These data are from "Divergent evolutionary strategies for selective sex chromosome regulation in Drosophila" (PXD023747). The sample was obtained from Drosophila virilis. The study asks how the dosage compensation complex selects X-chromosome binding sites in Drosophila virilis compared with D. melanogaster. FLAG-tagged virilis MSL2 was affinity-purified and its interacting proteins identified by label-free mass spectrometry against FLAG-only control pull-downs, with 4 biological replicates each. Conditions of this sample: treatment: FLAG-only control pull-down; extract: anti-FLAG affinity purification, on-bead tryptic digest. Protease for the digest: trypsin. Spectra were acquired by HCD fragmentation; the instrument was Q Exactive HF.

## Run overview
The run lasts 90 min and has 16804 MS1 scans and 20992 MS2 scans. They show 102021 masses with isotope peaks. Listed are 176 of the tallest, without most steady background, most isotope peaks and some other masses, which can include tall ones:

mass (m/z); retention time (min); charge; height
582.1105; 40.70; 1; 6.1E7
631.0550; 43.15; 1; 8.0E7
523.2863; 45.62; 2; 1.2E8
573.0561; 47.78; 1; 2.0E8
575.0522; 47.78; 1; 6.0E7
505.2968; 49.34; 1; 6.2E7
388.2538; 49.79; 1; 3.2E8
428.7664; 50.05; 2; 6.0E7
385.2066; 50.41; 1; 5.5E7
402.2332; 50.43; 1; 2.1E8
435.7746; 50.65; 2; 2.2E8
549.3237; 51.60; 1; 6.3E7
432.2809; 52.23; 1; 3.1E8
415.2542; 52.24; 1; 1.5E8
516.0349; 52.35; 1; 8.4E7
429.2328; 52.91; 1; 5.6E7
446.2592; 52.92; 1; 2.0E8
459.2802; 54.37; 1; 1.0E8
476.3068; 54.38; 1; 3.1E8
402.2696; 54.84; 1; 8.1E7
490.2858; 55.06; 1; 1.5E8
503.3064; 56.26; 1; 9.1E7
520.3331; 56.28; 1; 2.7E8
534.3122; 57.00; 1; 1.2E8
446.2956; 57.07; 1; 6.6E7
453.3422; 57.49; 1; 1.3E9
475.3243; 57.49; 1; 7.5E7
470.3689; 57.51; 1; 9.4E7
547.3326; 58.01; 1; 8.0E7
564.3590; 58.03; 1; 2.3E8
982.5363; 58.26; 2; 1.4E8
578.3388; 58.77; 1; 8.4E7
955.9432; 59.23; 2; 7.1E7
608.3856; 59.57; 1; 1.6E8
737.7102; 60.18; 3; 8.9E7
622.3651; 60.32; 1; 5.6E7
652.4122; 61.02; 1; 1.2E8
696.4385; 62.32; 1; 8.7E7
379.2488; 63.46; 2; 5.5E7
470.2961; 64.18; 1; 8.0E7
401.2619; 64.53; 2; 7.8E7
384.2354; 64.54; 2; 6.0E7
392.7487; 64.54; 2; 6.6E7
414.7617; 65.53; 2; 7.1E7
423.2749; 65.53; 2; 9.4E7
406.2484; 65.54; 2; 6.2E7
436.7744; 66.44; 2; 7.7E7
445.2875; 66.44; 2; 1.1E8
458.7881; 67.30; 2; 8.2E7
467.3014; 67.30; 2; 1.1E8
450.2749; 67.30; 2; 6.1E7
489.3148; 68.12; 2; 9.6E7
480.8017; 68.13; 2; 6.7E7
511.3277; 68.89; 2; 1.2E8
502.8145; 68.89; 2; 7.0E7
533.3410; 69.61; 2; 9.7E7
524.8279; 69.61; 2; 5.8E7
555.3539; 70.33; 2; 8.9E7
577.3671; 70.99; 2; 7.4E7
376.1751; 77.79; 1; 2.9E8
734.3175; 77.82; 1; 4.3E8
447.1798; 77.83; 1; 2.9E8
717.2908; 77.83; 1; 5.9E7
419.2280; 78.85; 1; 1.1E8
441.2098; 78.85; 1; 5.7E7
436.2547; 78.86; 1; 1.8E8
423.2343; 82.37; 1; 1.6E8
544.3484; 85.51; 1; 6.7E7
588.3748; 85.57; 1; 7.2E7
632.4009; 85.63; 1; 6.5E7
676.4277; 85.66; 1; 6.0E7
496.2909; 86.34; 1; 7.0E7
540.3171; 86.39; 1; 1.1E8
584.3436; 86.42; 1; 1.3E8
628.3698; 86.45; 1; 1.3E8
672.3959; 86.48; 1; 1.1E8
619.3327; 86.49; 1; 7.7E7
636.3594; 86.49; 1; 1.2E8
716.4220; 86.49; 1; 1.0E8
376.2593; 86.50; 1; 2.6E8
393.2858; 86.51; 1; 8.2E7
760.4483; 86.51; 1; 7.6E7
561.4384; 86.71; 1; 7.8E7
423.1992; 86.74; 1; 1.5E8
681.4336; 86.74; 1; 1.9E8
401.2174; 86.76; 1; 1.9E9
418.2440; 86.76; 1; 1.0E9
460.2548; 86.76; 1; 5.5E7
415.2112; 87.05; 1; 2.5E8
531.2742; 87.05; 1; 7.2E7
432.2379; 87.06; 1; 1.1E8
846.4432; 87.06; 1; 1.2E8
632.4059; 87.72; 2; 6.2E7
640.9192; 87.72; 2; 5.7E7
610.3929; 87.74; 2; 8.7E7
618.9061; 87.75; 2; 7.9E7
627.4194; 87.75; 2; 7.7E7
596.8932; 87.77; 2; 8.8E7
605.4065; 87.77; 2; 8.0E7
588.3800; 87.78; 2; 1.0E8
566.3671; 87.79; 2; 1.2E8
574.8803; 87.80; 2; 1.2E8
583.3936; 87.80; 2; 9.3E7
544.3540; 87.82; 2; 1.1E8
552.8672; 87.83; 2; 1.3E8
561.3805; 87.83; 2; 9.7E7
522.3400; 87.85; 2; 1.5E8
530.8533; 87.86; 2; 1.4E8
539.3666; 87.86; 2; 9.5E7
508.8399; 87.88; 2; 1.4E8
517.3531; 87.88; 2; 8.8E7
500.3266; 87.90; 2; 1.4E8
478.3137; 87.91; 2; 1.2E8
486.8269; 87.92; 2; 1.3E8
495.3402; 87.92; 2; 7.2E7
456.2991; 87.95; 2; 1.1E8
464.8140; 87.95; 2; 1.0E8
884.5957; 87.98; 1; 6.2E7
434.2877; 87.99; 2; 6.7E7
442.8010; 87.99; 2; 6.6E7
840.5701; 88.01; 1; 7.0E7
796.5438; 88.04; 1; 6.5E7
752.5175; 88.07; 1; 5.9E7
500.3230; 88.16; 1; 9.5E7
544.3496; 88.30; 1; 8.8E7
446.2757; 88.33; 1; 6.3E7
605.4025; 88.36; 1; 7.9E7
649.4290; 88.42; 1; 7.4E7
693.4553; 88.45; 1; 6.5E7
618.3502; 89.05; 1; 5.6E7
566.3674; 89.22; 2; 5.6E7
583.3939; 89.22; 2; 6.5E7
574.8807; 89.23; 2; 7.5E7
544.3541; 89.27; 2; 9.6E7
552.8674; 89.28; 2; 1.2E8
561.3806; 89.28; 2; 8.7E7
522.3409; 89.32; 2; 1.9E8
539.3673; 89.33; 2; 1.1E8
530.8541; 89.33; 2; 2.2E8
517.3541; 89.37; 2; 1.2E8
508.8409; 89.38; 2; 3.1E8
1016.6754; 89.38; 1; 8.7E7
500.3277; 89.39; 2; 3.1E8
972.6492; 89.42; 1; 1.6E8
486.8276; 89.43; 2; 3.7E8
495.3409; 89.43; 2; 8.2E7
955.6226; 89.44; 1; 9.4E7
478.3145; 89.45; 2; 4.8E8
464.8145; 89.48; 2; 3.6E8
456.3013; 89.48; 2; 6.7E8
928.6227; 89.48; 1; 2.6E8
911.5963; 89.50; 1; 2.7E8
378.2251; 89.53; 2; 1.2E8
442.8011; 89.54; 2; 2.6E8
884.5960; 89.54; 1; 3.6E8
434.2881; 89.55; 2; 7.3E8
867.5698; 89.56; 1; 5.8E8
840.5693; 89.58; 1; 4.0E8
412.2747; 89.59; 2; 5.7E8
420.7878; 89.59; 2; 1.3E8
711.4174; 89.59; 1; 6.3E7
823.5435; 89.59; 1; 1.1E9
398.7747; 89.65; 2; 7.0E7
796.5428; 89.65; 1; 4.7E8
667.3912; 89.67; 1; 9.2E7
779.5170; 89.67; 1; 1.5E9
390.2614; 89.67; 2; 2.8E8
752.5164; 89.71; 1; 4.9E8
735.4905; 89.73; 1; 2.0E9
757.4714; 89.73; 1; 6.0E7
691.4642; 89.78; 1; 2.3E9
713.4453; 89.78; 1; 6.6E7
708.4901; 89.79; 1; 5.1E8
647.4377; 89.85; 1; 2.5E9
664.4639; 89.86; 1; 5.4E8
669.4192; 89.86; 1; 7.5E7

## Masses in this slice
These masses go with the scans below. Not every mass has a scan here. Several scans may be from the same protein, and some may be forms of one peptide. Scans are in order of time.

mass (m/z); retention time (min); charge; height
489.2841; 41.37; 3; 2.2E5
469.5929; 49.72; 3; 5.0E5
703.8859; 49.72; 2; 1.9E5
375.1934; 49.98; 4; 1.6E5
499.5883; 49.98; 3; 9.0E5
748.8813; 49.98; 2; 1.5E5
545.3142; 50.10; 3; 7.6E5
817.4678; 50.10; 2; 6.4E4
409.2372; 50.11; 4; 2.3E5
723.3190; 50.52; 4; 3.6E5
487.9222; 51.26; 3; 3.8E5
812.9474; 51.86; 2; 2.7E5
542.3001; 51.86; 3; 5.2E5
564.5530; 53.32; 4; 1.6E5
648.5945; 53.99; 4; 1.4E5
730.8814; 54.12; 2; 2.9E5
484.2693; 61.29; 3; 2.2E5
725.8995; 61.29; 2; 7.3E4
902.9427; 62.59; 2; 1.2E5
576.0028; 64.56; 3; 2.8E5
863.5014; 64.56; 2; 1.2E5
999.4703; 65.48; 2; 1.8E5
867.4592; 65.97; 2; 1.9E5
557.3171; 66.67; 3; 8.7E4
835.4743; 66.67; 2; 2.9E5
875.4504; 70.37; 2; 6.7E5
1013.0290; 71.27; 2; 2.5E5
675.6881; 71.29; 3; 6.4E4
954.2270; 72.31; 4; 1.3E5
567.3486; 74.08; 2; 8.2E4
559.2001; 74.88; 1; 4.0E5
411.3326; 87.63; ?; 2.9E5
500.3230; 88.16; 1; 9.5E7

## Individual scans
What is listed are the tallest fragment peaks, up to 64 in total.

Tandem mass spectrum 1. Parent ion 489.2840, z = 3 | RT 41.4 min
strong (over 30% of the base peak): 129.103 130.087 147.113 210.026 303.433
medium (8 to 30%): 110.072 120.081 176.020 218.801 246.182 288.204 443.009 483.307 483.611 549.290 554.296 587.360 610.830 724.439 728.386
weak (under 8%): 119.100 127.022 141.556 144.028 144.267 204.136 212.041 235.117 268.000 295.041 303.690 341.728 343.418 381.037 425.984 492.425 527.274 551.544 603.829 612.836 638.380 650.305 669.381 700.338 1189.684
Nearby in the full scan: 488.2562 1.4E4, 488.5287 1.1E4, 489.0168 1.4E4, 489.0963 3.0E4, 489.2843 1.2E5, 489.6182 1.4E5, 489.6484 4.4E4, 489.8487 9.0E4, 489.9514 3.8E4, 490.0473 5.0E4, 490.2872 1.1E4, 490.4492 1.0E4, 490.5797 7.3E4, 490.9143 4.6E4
What each peak is:
- 147.113: y1 +K
- 246.182: y2 +V
- 724.439: y6
- 612.836: y10²⁺
- 669.381: y11²⁺ +L
- 554.296: b9²⁺
- 129.103: y1-H2O
- 130.087: y1-NH3
- 603.829: y10-H2O²⁺
- 483.611: precursor-NH3³⁺
- 110.072: immonium H
Best hit: KLENEKHDILVK (near certain)

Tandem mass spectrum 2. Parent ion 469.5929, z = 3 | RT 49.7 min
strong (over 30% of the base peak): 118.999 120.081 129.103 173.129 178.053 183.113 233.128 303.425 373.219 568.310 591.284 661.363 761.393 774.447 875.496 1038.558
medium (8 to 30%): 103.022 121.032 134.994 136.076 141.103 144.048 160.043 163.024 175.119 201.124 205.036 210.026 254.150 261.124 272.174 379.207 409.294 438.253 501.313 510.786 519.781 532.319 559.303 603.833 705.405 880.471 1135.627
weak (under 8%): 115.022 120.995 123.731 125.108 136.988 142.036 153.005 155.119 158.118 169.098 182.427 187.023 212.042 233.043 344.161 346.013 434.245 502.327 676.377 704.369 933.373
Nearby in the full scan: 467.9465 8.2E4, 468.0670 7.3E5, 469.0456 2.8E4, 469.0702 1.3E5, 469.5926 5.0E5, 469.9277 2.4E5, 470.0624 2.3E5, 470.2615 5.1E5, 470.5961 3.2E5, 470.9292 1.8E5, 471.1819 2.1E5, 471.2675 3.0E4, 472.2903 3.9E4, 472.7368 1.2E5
What each peak is:
- 175.119: y1 +R
- 532.319: y4 +QTK
- 661.363: y5 +E
- 774.447: y6 +L
- 875.496: y7 +T
- 438.253: y7²⁺
- 1038.558: y8 +Y
- 519.781: y8²⁺
- 1135.627: y9 +P
- 568.310: y9²⁺
- 379.207: y9³⁺
- 603.833: y10²⁺ +A
- 201.124: b2 +LS
- 510.786: y8-H2O²⁺
- 559.303: y9-H2O²⁺
- 183.113: b2-H2O
- 254.150: b3-H2O
- 173.129: a2
- 141.103: int AP-CO
- 169.098: int AP
- 233.128: int PY-CO
- 261.124: int PY
- 136.076: immonium Y
Best hit: LSAPYTLEQTKR (near certain)

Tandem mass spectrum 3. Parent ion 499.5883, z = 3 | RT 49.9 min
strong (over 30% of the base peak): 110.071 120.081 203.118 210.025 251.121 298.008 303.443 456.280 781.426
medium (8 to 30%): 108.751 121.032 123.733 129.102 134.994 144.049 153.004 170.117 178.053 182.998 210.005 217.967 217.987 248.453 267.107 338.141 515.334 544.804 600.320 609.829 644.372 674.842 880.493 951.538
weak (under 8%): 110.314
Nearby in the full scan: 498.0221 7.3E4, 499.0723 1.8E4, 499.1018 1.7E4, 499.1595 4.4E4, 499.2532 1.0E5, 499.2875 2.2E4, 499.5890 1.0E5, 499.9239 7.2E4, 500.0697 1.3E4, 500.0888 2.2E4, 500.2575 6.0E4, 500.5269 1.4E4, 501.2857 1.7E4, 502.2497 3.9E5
What each peak is:
- 515.334: y4
- 644.372: y5 +E
- 781.426: y6 +H
- 880.493: y7 +V
- 951.538: y8 +A
- 544.804: y9²⁺ +H
- 674.842: y11²⁺ +ME
- 600.320: y10-H2O²⁺
- 251.121: a2
- 110.071: immonium H
- 120.081: immonium F
Best hit: FMEHAVHENILR at M+1 (near certain)

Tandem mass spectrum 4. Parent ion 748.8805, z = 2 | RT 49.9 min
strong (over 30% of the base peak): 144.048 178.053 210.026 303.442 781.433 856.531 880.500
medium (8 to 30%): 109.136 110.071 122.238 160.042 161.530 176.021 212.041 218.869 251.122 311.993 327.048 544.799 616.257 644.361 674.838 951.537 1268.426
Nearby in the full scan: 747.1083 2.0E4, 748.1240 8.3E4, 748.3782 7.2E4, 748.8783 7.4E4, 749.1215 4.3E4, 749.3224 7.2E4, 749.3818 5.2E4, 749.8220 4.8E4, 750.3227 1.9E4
What each peak is:
- 644.361: y5
- 781.433: y6 +H
- 880.500: y7 +V
- 951.537: y8 +A
- 544.799: y9²⁺ +H
- 674.838: y11²⁺ +ME
- 616.257: b5
- 251.122: a2
- 110.071: immonium H
Best hit: FMEHAVHENILR at M+1 (near certain)

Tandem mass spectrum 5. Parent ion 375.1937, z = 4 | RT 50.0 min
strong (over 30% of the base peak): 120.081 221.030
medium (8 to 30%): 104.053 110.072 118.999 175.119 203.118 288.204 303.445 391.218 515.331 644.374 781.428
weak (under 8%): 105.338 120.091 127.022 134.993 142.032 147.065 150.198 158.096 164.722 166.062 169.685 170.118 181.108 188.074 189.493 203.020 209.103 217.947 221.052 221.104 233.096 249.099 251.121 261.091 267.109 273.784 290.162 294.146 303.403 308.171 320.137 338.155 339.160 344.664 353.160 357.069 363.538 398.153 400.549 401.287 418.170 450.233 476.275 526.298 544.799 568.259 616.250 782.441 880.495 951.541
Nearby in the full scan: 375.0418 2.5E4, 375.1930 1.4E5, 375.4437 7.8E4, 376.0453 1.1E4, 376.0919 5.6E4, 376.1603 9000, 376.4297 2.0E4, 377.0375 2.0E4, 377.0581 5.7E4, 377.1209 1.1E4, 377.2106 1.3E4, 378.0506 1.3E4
What each peak is:
- 175.119: y1 +R
- 288.204: y2 +L
- 401.287: y3 +I
- 515.331: y4 +N
- 644.374: y5 +E
- 781.428: y6 +H
- 391.218: y6²⁺
- 880.495: y7 +V
- 951.541: y8 +A
- 476.275: y8²⁺
- 544.799: y9²⁺ +H
- 363.538: y9³⁺
- 450.233: y11³⁺ +ME
- 616.250: b5
- 158.096: y1-NH3
- 251.121: a2
- 181.108: int HA-CO
- 209.103: int HA
- 233.096: int ME-CO
- 249.099: int EH-H2O
- 261.091: int ME
- 267.109: int EH
- 308.171: int HAV
- 104.053: immonium M
- 110.072: immonium H
- 120.081: immonium F
Best hit: FMEHAVHENILR at M+2 (near certain)

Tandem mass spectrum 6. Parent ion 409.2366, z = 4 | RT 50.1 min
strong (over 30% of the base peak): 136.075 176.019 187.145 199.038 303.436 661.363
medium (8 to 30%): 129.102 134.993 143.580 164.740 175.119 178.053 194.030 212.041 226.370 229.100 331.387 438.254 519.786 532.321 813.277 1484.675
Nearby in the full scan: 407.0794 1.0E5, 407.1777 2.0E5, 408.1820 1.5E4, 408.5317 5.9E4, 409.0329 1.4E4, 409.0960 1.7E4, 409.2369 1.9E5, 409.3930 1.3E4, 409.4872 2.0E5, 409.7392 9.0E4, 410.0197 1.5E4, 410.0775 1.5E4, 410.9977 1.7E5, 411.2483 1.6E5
Compared with scan 2, this peptide measures about 227.16 Da heavier. Recurring here: scan 2's y1, y4, y5, y7²⁺ and y8²⁺.
What each peak is:
- 175.119: y1 +R
- 532.321: y4 +QTK
- 661.363: y5 +E
- 438.254: y7²⁺ +TL
- 519.786: y8²⁺ +Y
- 136.075: immonium Y
Best hit: VKLSAPYTLEQTKR (very likely)

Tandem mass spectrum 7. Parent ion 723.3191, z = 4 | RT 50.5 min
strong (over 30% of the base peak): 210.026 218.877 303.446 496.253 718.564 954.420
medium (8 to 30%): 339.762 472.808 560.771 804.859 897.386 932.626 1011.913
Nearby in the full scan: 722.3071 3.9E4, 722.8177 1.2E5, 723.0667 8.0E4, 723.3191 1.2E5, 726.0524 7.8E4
What each peak is:
- 496.253: y8²⁺
- 560.771: y9²⁺ +E
- 897.386: y14²⁺
- 954.420: y15²⁺ +N
- 1011.913: y16²⁺ +D
- 718.564: precursor-NH3⁴⁺
Best hit: QATSNLNHDNWDQEDEPEERGTFR at M+2 (toss-up)

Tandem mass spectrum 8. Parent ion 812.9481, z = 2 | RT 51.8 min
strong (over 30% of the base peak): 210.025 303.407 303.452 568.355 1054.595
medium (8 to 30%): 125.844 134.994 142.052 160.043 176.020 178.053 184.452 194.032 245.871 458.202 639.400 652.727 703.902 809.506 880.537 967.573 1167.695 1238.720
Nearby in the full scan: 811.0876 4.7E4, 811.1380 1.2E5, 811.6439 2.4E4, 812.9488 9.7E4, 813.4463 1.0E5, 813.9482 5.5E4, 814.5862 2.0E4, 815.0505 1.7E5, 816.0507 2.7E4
What each peak is:
- 568.355: y5
- 639.400: y6 +A
- 809.506: y8 +GI
- 880.537: y9 +A
- 967.573: y10 +S
- 1054.595: y11 +S
- 1167.695: y12 +I
- 1238.720: y13 +A
- 703.902: y15²⁺ +PA
- 458.202: b5
Best hit: MSPAAISSAGIAPPAKR (near certain)

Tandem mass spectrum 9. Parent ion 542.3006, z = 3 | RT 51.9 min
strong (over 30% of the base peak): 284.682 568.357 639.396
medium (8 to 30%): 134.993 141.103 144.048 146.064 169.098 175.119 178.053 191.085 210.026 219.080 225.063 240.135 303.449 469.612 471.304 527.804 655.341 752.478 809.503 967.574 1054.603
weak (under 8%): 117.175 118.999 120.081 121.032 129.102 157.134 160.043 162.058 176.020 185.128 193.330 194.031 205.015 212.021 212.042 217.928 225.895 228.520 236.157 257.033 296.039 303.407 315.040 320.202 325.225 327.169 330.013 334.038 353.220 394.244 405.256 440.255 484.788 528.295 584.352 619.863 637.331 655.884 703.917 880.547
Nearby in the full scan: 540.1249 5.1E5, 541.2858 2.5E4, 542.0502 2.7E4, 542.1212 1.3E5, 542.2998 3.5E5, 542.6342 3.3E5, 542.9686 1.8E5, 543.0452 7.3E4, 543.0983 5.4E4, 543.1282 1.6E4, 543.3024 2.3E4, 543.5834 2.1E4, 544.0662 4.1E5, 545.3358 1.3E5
Same neutral mass as scan 8, in a different charge state and at about the same time. The peaks in common include scan 8's y5, y6, y8, y9, y10, y11 and y15²⁺.
What each peak is:
- 175.119: y1 +R
- 471.304: y4 +PAK
- 236.157: y4²⁺
- 568.357: y5 +P
- 284.682: y5²⁺
- 639.396: y6 +A
- 320.202: y6²⁺
- 752.478: y7 +I
- 809.503: y8 +G
- 405.256: y8²⁺
- 880.547: y9 +A
- 967.574: y10 +S
- 1054.603: y11 +S
- 527.804: y11²⁺
- 584.352: y12²⁺ +I
- 619.863: y13²⁺ +A
- 703.917: y15²⁺ +PA
- 469.612: y15³⁺
- 219.080: b2 +MS
- 191.085: a2
- 141.103: int PA-CO
- 157.134: int AI-CO
- 169.098: int PA
- 185.128: int AI
- 240.135: int PAA
- 327.169: int SPAA
- 353.220: int PAAI
- 394.244: int PPAK
Best hit: MSPAAISSAGIAPPAKR (near certain)

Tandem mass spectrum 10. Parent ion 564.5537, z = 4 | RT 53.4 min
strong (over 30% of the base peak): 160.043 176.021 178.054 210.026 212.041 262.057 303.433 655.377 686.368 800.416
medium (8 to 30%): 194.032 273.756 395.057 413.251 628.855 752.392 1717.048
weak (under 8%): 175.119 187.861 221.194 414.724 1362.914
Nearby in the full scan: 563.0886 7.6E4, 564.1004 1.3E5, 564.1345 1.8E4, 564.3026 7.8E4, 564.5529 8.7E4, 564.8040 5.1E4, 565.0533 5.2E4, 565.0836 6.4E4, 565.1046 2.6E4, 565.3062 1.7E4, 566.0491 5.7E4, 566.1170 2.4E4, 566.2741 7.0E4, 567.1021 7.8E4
What each peak is:
- 175.119: y1 +R
- 628.855: y10²⁺
- 686.368: y11²⁺ +D
- 800.416: y13²⁺ +PM
- 413.251: b4
- 655.377: b6 +IE
Best hit: KGQVIEPMDESELLKPERR at M+1 (very likely)

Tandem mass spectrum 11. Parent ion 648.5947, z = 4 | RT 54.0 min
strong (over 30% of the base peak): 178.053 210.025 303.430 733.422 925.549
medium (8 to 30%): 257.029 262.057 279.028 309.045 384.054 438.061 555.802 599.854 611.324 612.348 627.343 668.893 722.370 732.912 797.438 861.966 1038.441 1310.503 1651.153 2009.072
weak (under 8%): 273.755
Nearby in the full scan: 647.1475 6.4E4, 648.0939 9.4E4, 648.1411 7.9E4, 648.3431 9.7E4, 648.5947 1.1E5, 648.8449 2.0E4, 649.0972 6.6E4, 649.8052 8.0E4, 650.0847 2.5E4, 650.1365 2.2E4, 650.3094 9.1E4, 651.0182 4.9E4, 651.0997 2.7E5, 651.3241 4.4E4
What each peak is:
- 611.324: y5
- 627.343: b5
- 555.802: b9²⁺
- 612.348: b10²⁺ +L
- 668.893: b11²⁺ +L
- 732.912: b12²⁺ +Q
- 797.438: b13²⁺ +E
- 861.966: b14²⁺ +E
- 722.370: y6-NH3
Best hit: RIIEDARQQLLQEEQQAQQHK at M+2 (very likely)

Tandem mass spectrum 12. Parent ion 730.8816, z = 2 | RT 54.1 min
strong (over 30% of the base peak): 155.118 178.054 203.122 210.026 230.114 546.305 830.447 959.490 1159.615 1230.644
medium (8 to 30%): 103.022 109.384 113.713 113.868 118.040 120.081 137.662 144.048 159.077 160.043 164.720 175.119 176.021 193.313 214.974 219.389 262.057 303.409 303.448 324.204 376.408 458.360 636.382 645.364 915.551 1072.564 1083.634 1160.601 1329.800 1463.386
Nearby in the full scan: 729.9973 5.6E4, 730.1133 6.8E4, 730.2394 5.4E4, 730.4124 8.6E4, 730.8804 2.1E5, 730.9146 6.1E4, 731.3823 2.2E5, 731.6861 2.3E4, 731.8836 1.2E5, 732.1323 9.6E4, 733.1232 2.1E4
What each peak is:
- 175.119: y1 +R
- 546.305: y5
- 645.364: y6 +V
- 830.447: y8 +GQ
- 959.490: y9 +E
- 1072.564: y10 +L
- 1159.615: y11 +S
- 1230.644: y12 +A
- 203.122: a2
Best hit: VMASLEGQVTNVGR (near certain)

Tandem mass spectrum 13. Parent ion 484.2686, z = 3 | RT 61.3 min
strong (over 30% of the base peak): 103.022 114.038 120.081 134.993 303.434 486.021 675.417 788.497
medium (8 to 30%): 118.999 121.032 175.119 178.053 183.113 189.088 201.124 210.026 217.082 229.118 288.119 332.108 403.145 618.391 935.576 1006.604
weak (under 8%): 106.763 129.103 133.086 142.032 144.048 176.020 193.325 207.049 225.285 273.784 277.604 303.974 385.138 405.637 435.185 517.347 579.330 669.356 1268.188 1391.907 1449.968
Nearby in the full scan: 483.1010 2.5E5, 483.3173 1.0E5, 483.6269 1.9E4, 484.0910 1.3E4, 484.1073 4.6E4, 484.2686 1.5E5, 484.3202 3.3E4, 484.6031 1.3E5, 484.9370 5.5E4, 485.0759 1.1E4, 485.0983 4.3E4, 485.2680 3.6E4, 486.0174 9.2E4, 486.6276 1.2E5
What each peak is:
- 175.119: y1 +R
- 517.347: y4 +LTK
- 618.391: y5 +T
- 675.417: y6 +G
- 788.497: y7 +L
- 935.576: y8 +F
- 1006.604: y9 +A
- 669.356: y12²⁺ +DTD
- 229.118: b2 +ID
- 201.124: a2
- 288.119: int TDA
- 332.108: int DTD
- 403.145: int DTDA
- 435.185: int TDAF
- 120.081: immonium F
Best hit: IDTDAFLGTLTKR (near certain)

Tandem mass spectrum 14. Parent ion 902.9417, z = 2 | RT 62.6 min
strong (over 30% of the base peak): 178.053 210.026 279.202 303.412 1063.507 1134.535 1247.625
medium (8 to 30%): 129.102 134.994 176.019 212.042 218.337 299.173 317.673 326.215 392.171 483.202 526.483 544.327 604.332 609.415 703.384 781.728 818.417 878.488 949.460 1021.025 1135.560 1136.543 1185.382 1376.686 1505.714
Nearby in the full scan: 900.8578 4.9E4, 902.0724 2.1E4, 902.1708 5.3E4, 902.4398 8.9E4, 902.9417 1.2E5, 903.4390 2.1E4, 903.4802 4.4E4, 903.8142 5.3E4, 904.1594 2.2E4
What each peak is:
- 392.171: y3 +C[Carbamidomethyl]GR
- 604.332: y5 +LV
- 703.384: y6 +V
- 818.417: y7 +D
- 949.460: y8 +M
- 1063.507: y9 +N
- 1134.535: y10 +A
- 1247.625: y11 +L
- 1376.686: y12 +E
- 1505.714: y13 +E
- 299.173: b3 +VAQ
Best hit: VAQEELANMDVLVC[Carbamidomethyl]GR at M+1 (near certain)

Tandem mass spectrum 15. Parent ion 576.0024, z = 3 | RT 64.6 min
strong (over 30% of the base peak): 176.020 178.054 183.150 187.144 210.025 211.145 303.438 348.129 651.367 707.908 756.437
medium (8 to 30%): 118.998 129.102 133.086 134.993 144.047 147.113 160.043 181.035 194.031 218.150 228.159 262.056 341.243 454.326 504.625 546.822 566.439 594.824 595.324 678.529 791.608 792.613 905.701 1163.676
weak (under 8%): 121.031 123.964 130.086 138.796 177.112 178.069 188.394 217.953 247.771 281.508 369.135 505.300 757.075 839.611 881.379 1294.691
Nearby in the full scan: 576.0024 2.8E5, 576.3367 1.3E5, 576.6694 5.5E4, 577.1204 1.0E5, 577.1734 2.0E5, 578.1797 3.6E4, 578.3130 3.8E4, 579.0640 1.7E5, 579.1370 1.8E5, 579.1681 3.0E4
What each peak is:
- 147.113: y1 +K
- 218.150: y2 +A
- 594.824: y11²⁺
- 651.367: y12²⁺ +I
- 707.908: y13²⁺ +L
- 756.437: y14²⁺ +P
- 504.625: y14³⁺
- 129.102: y1-H2O
- 130.086: y1-NH3
- 187.144: a2
- 595.324: y11²⁺ M+1
Best hit: TIPLILEGRDVVAMAK (very likely)

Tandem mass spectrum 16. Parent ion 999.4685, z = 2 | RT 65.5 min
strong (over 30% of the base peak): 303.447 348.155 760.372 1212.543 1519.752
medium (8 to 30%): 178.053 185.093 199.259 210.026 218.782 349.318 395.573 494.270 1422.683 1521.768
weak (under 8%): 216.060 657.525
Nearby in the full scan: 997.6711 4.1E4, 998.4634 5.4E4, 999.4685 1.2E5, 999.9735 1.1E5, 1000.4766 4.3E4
What each peak is:
- 494.270: y4
- 1212.543: y10
- 1422.683: y12 +PI
- 1519.752: y13 +P
- 760.372: y13²⁺
- 185.093: b2 +SP
- 348.155: b3 +Y
Best hit: SPYMPPIPYEDVDVYGR (very likely)

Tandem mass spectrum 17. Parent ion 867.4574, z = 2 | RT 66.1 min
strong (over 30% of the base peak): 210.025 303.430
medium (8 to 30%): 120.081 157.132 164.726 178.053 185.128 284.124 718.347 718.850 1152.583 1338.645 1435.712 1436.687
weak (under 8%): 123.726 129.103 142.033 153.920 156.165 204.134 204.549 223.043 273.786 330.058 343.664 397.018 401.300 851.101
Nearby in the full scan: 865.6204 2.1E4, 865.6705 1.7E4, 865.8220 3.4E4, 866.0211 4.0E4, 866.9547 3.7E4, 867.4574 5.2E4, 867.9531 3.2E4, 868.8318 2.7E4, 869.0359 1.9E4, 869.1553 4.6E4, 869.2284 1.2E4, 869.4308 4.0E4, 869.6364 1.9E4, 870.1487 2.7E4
What each peak is:
- 204.134: y2 +GK
- 1152.583: y12
- 1338.645: y14 +GE
- 1435.712: y15 +P
- 718.347: y15²⁺
- 185.128: b2 +AL
- 129.103: y1-H2O
- 157.132: a2
- 284.124: int PGE
- 718.850: y15²⁺ M+1
Best hit: ALLPGEGAAMAAYIAEGK at M+1 (very likely)

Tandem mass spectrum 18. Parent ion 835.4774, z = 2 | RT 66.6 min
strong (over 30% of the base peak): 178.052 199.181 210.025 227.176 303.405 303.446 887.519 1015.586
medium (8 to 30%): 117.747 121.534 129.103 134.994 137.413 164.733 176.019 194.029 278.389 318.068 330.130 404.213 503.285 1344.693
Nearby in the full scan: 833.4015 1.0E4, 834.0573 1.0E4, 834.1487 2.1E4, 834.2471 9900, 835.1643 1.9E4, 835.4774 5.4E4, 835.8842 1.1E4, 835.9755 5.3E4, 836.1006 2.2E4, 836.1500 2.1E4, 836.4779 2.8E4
What each peak is:
- 404.213: y4
- 503.285: y5 +V
- 887.519: y9
- 1015.586: y10 +Q
- 1344.693: y13 +DDV
- 227.176: b2 +LL
- 129.103: y1-H2O
- 199.181: a2
- 330.130: int VDD
Best hit: LLVDDVQASLLVADAK (very likely)

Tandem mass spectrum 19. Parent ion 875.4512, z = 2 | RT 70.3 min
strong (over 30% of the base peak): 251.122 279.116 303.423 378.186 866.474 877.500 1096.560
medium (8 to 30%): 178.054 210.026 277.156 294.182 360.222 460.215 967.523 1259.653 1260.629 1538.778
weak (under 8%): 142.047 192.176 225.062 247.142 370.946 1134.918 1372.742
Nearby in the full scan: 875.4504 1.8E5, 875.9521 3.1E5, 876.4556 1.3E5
What each peak is:
- 294.182: y2 +FK
- 866.474: y8
- 967.523: y9 +T
- 1096.560: y10 +E
- 1259.653: y11 +Y
- 1372.742: y12 +L
- 279.116: b2 +MF
- 378.186: b3 +V
- 277.156: y2-NH3
- 251.122: a2
- 247.142: int FV
Best hit: MFVLYETPAGYAIFK (near certain)

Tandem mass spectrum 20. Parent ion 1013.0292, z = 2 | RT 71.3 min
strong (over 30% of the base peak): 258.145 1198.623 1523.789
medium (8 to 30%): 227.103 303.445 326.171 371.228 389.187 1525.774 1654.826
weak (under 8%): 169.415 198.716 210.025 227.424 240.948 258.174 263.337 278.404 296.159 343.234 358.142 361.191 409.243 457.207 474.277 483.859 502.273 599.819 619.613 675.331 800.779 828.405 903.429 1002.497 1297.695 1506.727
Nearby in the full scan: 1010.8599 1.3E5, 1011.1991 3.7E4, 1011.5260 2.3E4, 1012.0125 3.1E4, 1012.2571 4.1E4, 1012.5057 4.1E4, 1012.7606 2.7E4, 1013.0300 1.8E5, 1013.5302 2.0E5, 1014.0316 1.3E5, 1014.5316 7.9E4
What each peak is:
- 675.331: y5
- 903.429: y7 +VE
- 1002.497: y8 +V
- 1198.623: y10 +PV
- 599.819: y10²⁺
- 1297.695: y11 +V
- 1523.789: y13 +PE
- 1654.826: y14 +M
- 258.145: b3 +SGL
- 371.228: b4 +I
- 502.273: b5 +M
- 343.234: a4
- 474.277: a5
- 227.103: int PE
- 326.171: int PEV
- 358.142: int MPE
Best hit: SGLIMPEVPVVVENAWER (very likely)

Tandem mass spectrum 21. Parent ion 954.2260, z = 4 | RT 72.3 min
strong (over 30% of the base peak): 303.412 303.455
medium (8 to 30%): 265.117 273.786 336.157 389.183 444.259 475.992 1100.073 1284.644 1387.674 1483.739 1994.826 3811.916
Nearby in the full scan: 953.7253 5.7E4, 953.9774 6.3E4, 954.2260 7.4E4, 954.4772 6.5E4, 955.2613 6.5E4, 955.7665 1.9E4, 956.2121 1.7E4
What each peak is:
- 444.259: y4
- 1284.644: y11
- 1483.739: y13 +QA
- 1100.073: y20²⁺
- 265.117: b2 +TY
- 336.157: b3 +A
- 389.183: int KEM
Best hit: TYAYLTPDLWKEMPLGSTPYQAYSDFLSKPTAR at M+3 (toss-up)

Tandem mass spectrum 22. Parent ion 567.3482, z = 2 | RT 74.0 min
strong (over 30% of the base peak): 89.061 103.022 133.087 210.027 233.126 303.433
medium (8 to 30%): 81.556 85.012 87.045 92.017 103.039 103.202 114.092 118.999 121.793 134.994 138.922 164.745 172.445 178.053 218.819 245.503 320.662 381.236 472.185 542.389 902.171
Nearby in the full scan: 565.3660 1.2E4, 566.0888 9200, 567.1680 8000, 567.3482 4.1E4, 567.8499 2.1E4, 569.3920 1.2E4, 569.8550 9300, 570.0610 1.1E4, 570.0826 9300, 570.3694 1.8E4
What each peak is: none made
Best hit: none found

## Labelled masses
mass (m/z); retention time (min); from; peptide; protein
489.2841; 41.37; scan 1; KLENEKHDILVK; RNA helicase (B4LXH9)
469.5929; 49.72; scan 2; LSAPYTLEQTKR; Uncharacterized protein, isoform A (B4LKM7)
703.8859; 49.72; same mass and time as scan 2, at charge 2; LSAPYTLEQTKR; Uncharacterized protein, isoform A (B4LKM7)
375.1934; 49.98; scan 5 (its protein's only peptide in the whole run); FMEHAVHENILR at M+2; BESS domain-containing protein (B4ME24) (rests on one peptide)
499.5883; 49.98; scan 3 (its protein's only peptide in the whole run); FMEHAVHENILR at M+1; BESS domain-containing protein (B4ME24) (rests on one peptide)
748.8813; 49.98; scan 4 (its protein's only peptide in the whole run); FMEHAVHENILR at M+1; BESS domain-containing protein (B4ME24) (rests on one peptide)
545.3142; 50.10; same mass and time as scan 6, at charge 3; VKLSAPYTLEQTKR; Uncharacterized protein, isoform A (B4LKM7)
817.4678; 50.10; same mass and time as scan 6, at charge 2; VKLSAPYTLEQTKR; Uncharacterized protein, isoform A (B4LKM7)
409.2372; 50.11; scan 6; VKLSAPYTLEQTKR; Uncharacterized protein, isoform A (B4LKM7)
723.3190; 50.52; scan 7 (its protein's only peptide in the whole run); QATSNLNHDNWDQEDEPEERGTFR at M+2 (uncertain); RanBD1 domain-containing protein (B4LJM3), if the peptide is right (rests on one peptide)
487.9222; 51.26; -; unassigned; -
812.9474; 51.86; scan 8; MSPAAISSAGIAPPAKR; Uncharacterized protein, isoform C (A0A0Q9WIG9)
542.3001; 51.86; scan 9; MSPAAISSAGIAPPAKR; Uncharacterized protein, isoform C (A0A0Q9WIG9)
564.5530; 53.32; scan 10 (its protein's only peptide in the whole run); KGQVIEPMDESELLKPERR at M+1; U3 small nucleolar RNA-associated protein 14 homolog A (B4LH91) (rests on one peptide)
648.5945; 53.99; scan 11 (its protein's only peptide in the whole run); RIIEDARQQLLQEEQQAQQHK at M+2; Fl(2)d-associated complex component (B4M3S9) (rests on one peptide)
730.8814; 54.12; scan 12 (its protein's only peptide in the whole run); VMASLEGQVTNVGR; Nucleolar protein 10 (B4M8S5) (rests on one peptide)
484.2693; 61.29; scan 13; IDTDAFLGTLTKR; Cytokine-like nuclear factor N-PAC (A0A0Q9WAA1)
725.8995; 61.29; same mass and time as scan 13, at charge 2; IDTDAFLGTLTKR; Cytokine-like nuclear factor N-PAC (A0A0Q9WAA1)
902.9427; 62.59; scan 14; VAQEELANMDVLVC[Carbamidomethyl]GR at M+1; Uncharacterized protein, isoform C (A0A0Q9WIG9)
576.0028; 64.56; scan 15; TIPLILEGRDVVAMAK; RNA helicase (B4LXH9)
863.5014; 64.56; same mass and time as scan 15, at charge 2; TIPLILEGRDVVAMAK; RNA helicase (B4LXH9)
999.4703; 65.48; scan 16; SPYMPPIPYEDVDVYGR; C3H1-type domain-containing protein (B4MEN3)
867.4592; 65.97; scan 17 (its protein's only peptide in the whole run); ALLPGEGAAMAAYIAEGK at M+1; NF-kappa-B-activating protein C-terminal domain-containing protein (B4M107) (rests on one peptide)
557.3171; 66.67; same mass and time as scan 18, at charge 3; LLVDDVQASLLVADAK; Nucleolar protein 58 (B4LRP1)
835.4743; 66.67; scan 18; LLVDDVQASLLVADAK; Nucleolar protein 58 (B4LRP1)
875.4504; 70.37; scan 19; MFVLYETPAGYAIFK; Nucleolar protein 58 (B4LRP1)
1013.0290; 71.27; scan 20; SGLIMPEVPVVVENAWER; C3H1-type domain-containing protein (B4MEN3)
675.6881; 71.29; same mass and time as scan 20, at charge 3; SGLIMPEVPVVVENAWER; C3H1-type domain-containing protein (B4MEN3)
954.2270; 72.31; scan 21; TYAYLTPDLWKEMPLGSTPYQAYSDFLSKPTAR at M+3 (uncertain); Small ribosomal subunit protein uS5 (B4LRC7), if the peptide is right
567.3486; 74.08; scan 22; unassigned; -
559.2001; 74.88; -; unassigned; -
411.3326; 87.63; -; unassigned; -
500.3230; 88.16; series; likely a PEG-type polymer or detergent, in a series 44.026 Da apart in neutral mass; -

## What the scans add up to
- Scans 1 and 15: 2 peptides of RNA helicase (Dvir\GJ23450, B4LXH9). These scans cover residues 68-83 and 510-521 of its 829 residues.
- Scans 2 and 6: 2 peptides of Uncharacterized protein, isoform A (Dvir\GJ20132, B4LKM7). These scans cover residues 142-155 of its 998 residues.
- Scans 8, 9 and 14: 2 peptides of Uncharacterized protein, isoform C (Dvir\GJ13558, A0A0Q9WIG9). These scans cover residues 20-35 and 543-559 of its 969 residues.
- Scans 16 and 20: 2 peptides of C3H1-type domain-containing protein (Dvir\GJ14740, B4MEN3). These scans cover residues 573-590 and 677-693 of its 1023 residues.
- Scans 18 and 19: 2 peptides of Nucleolar protein 58 (Dvir\GJ17567, B4LRP1). These scans cover residues 1-15 and 79-94 of its 518 residues.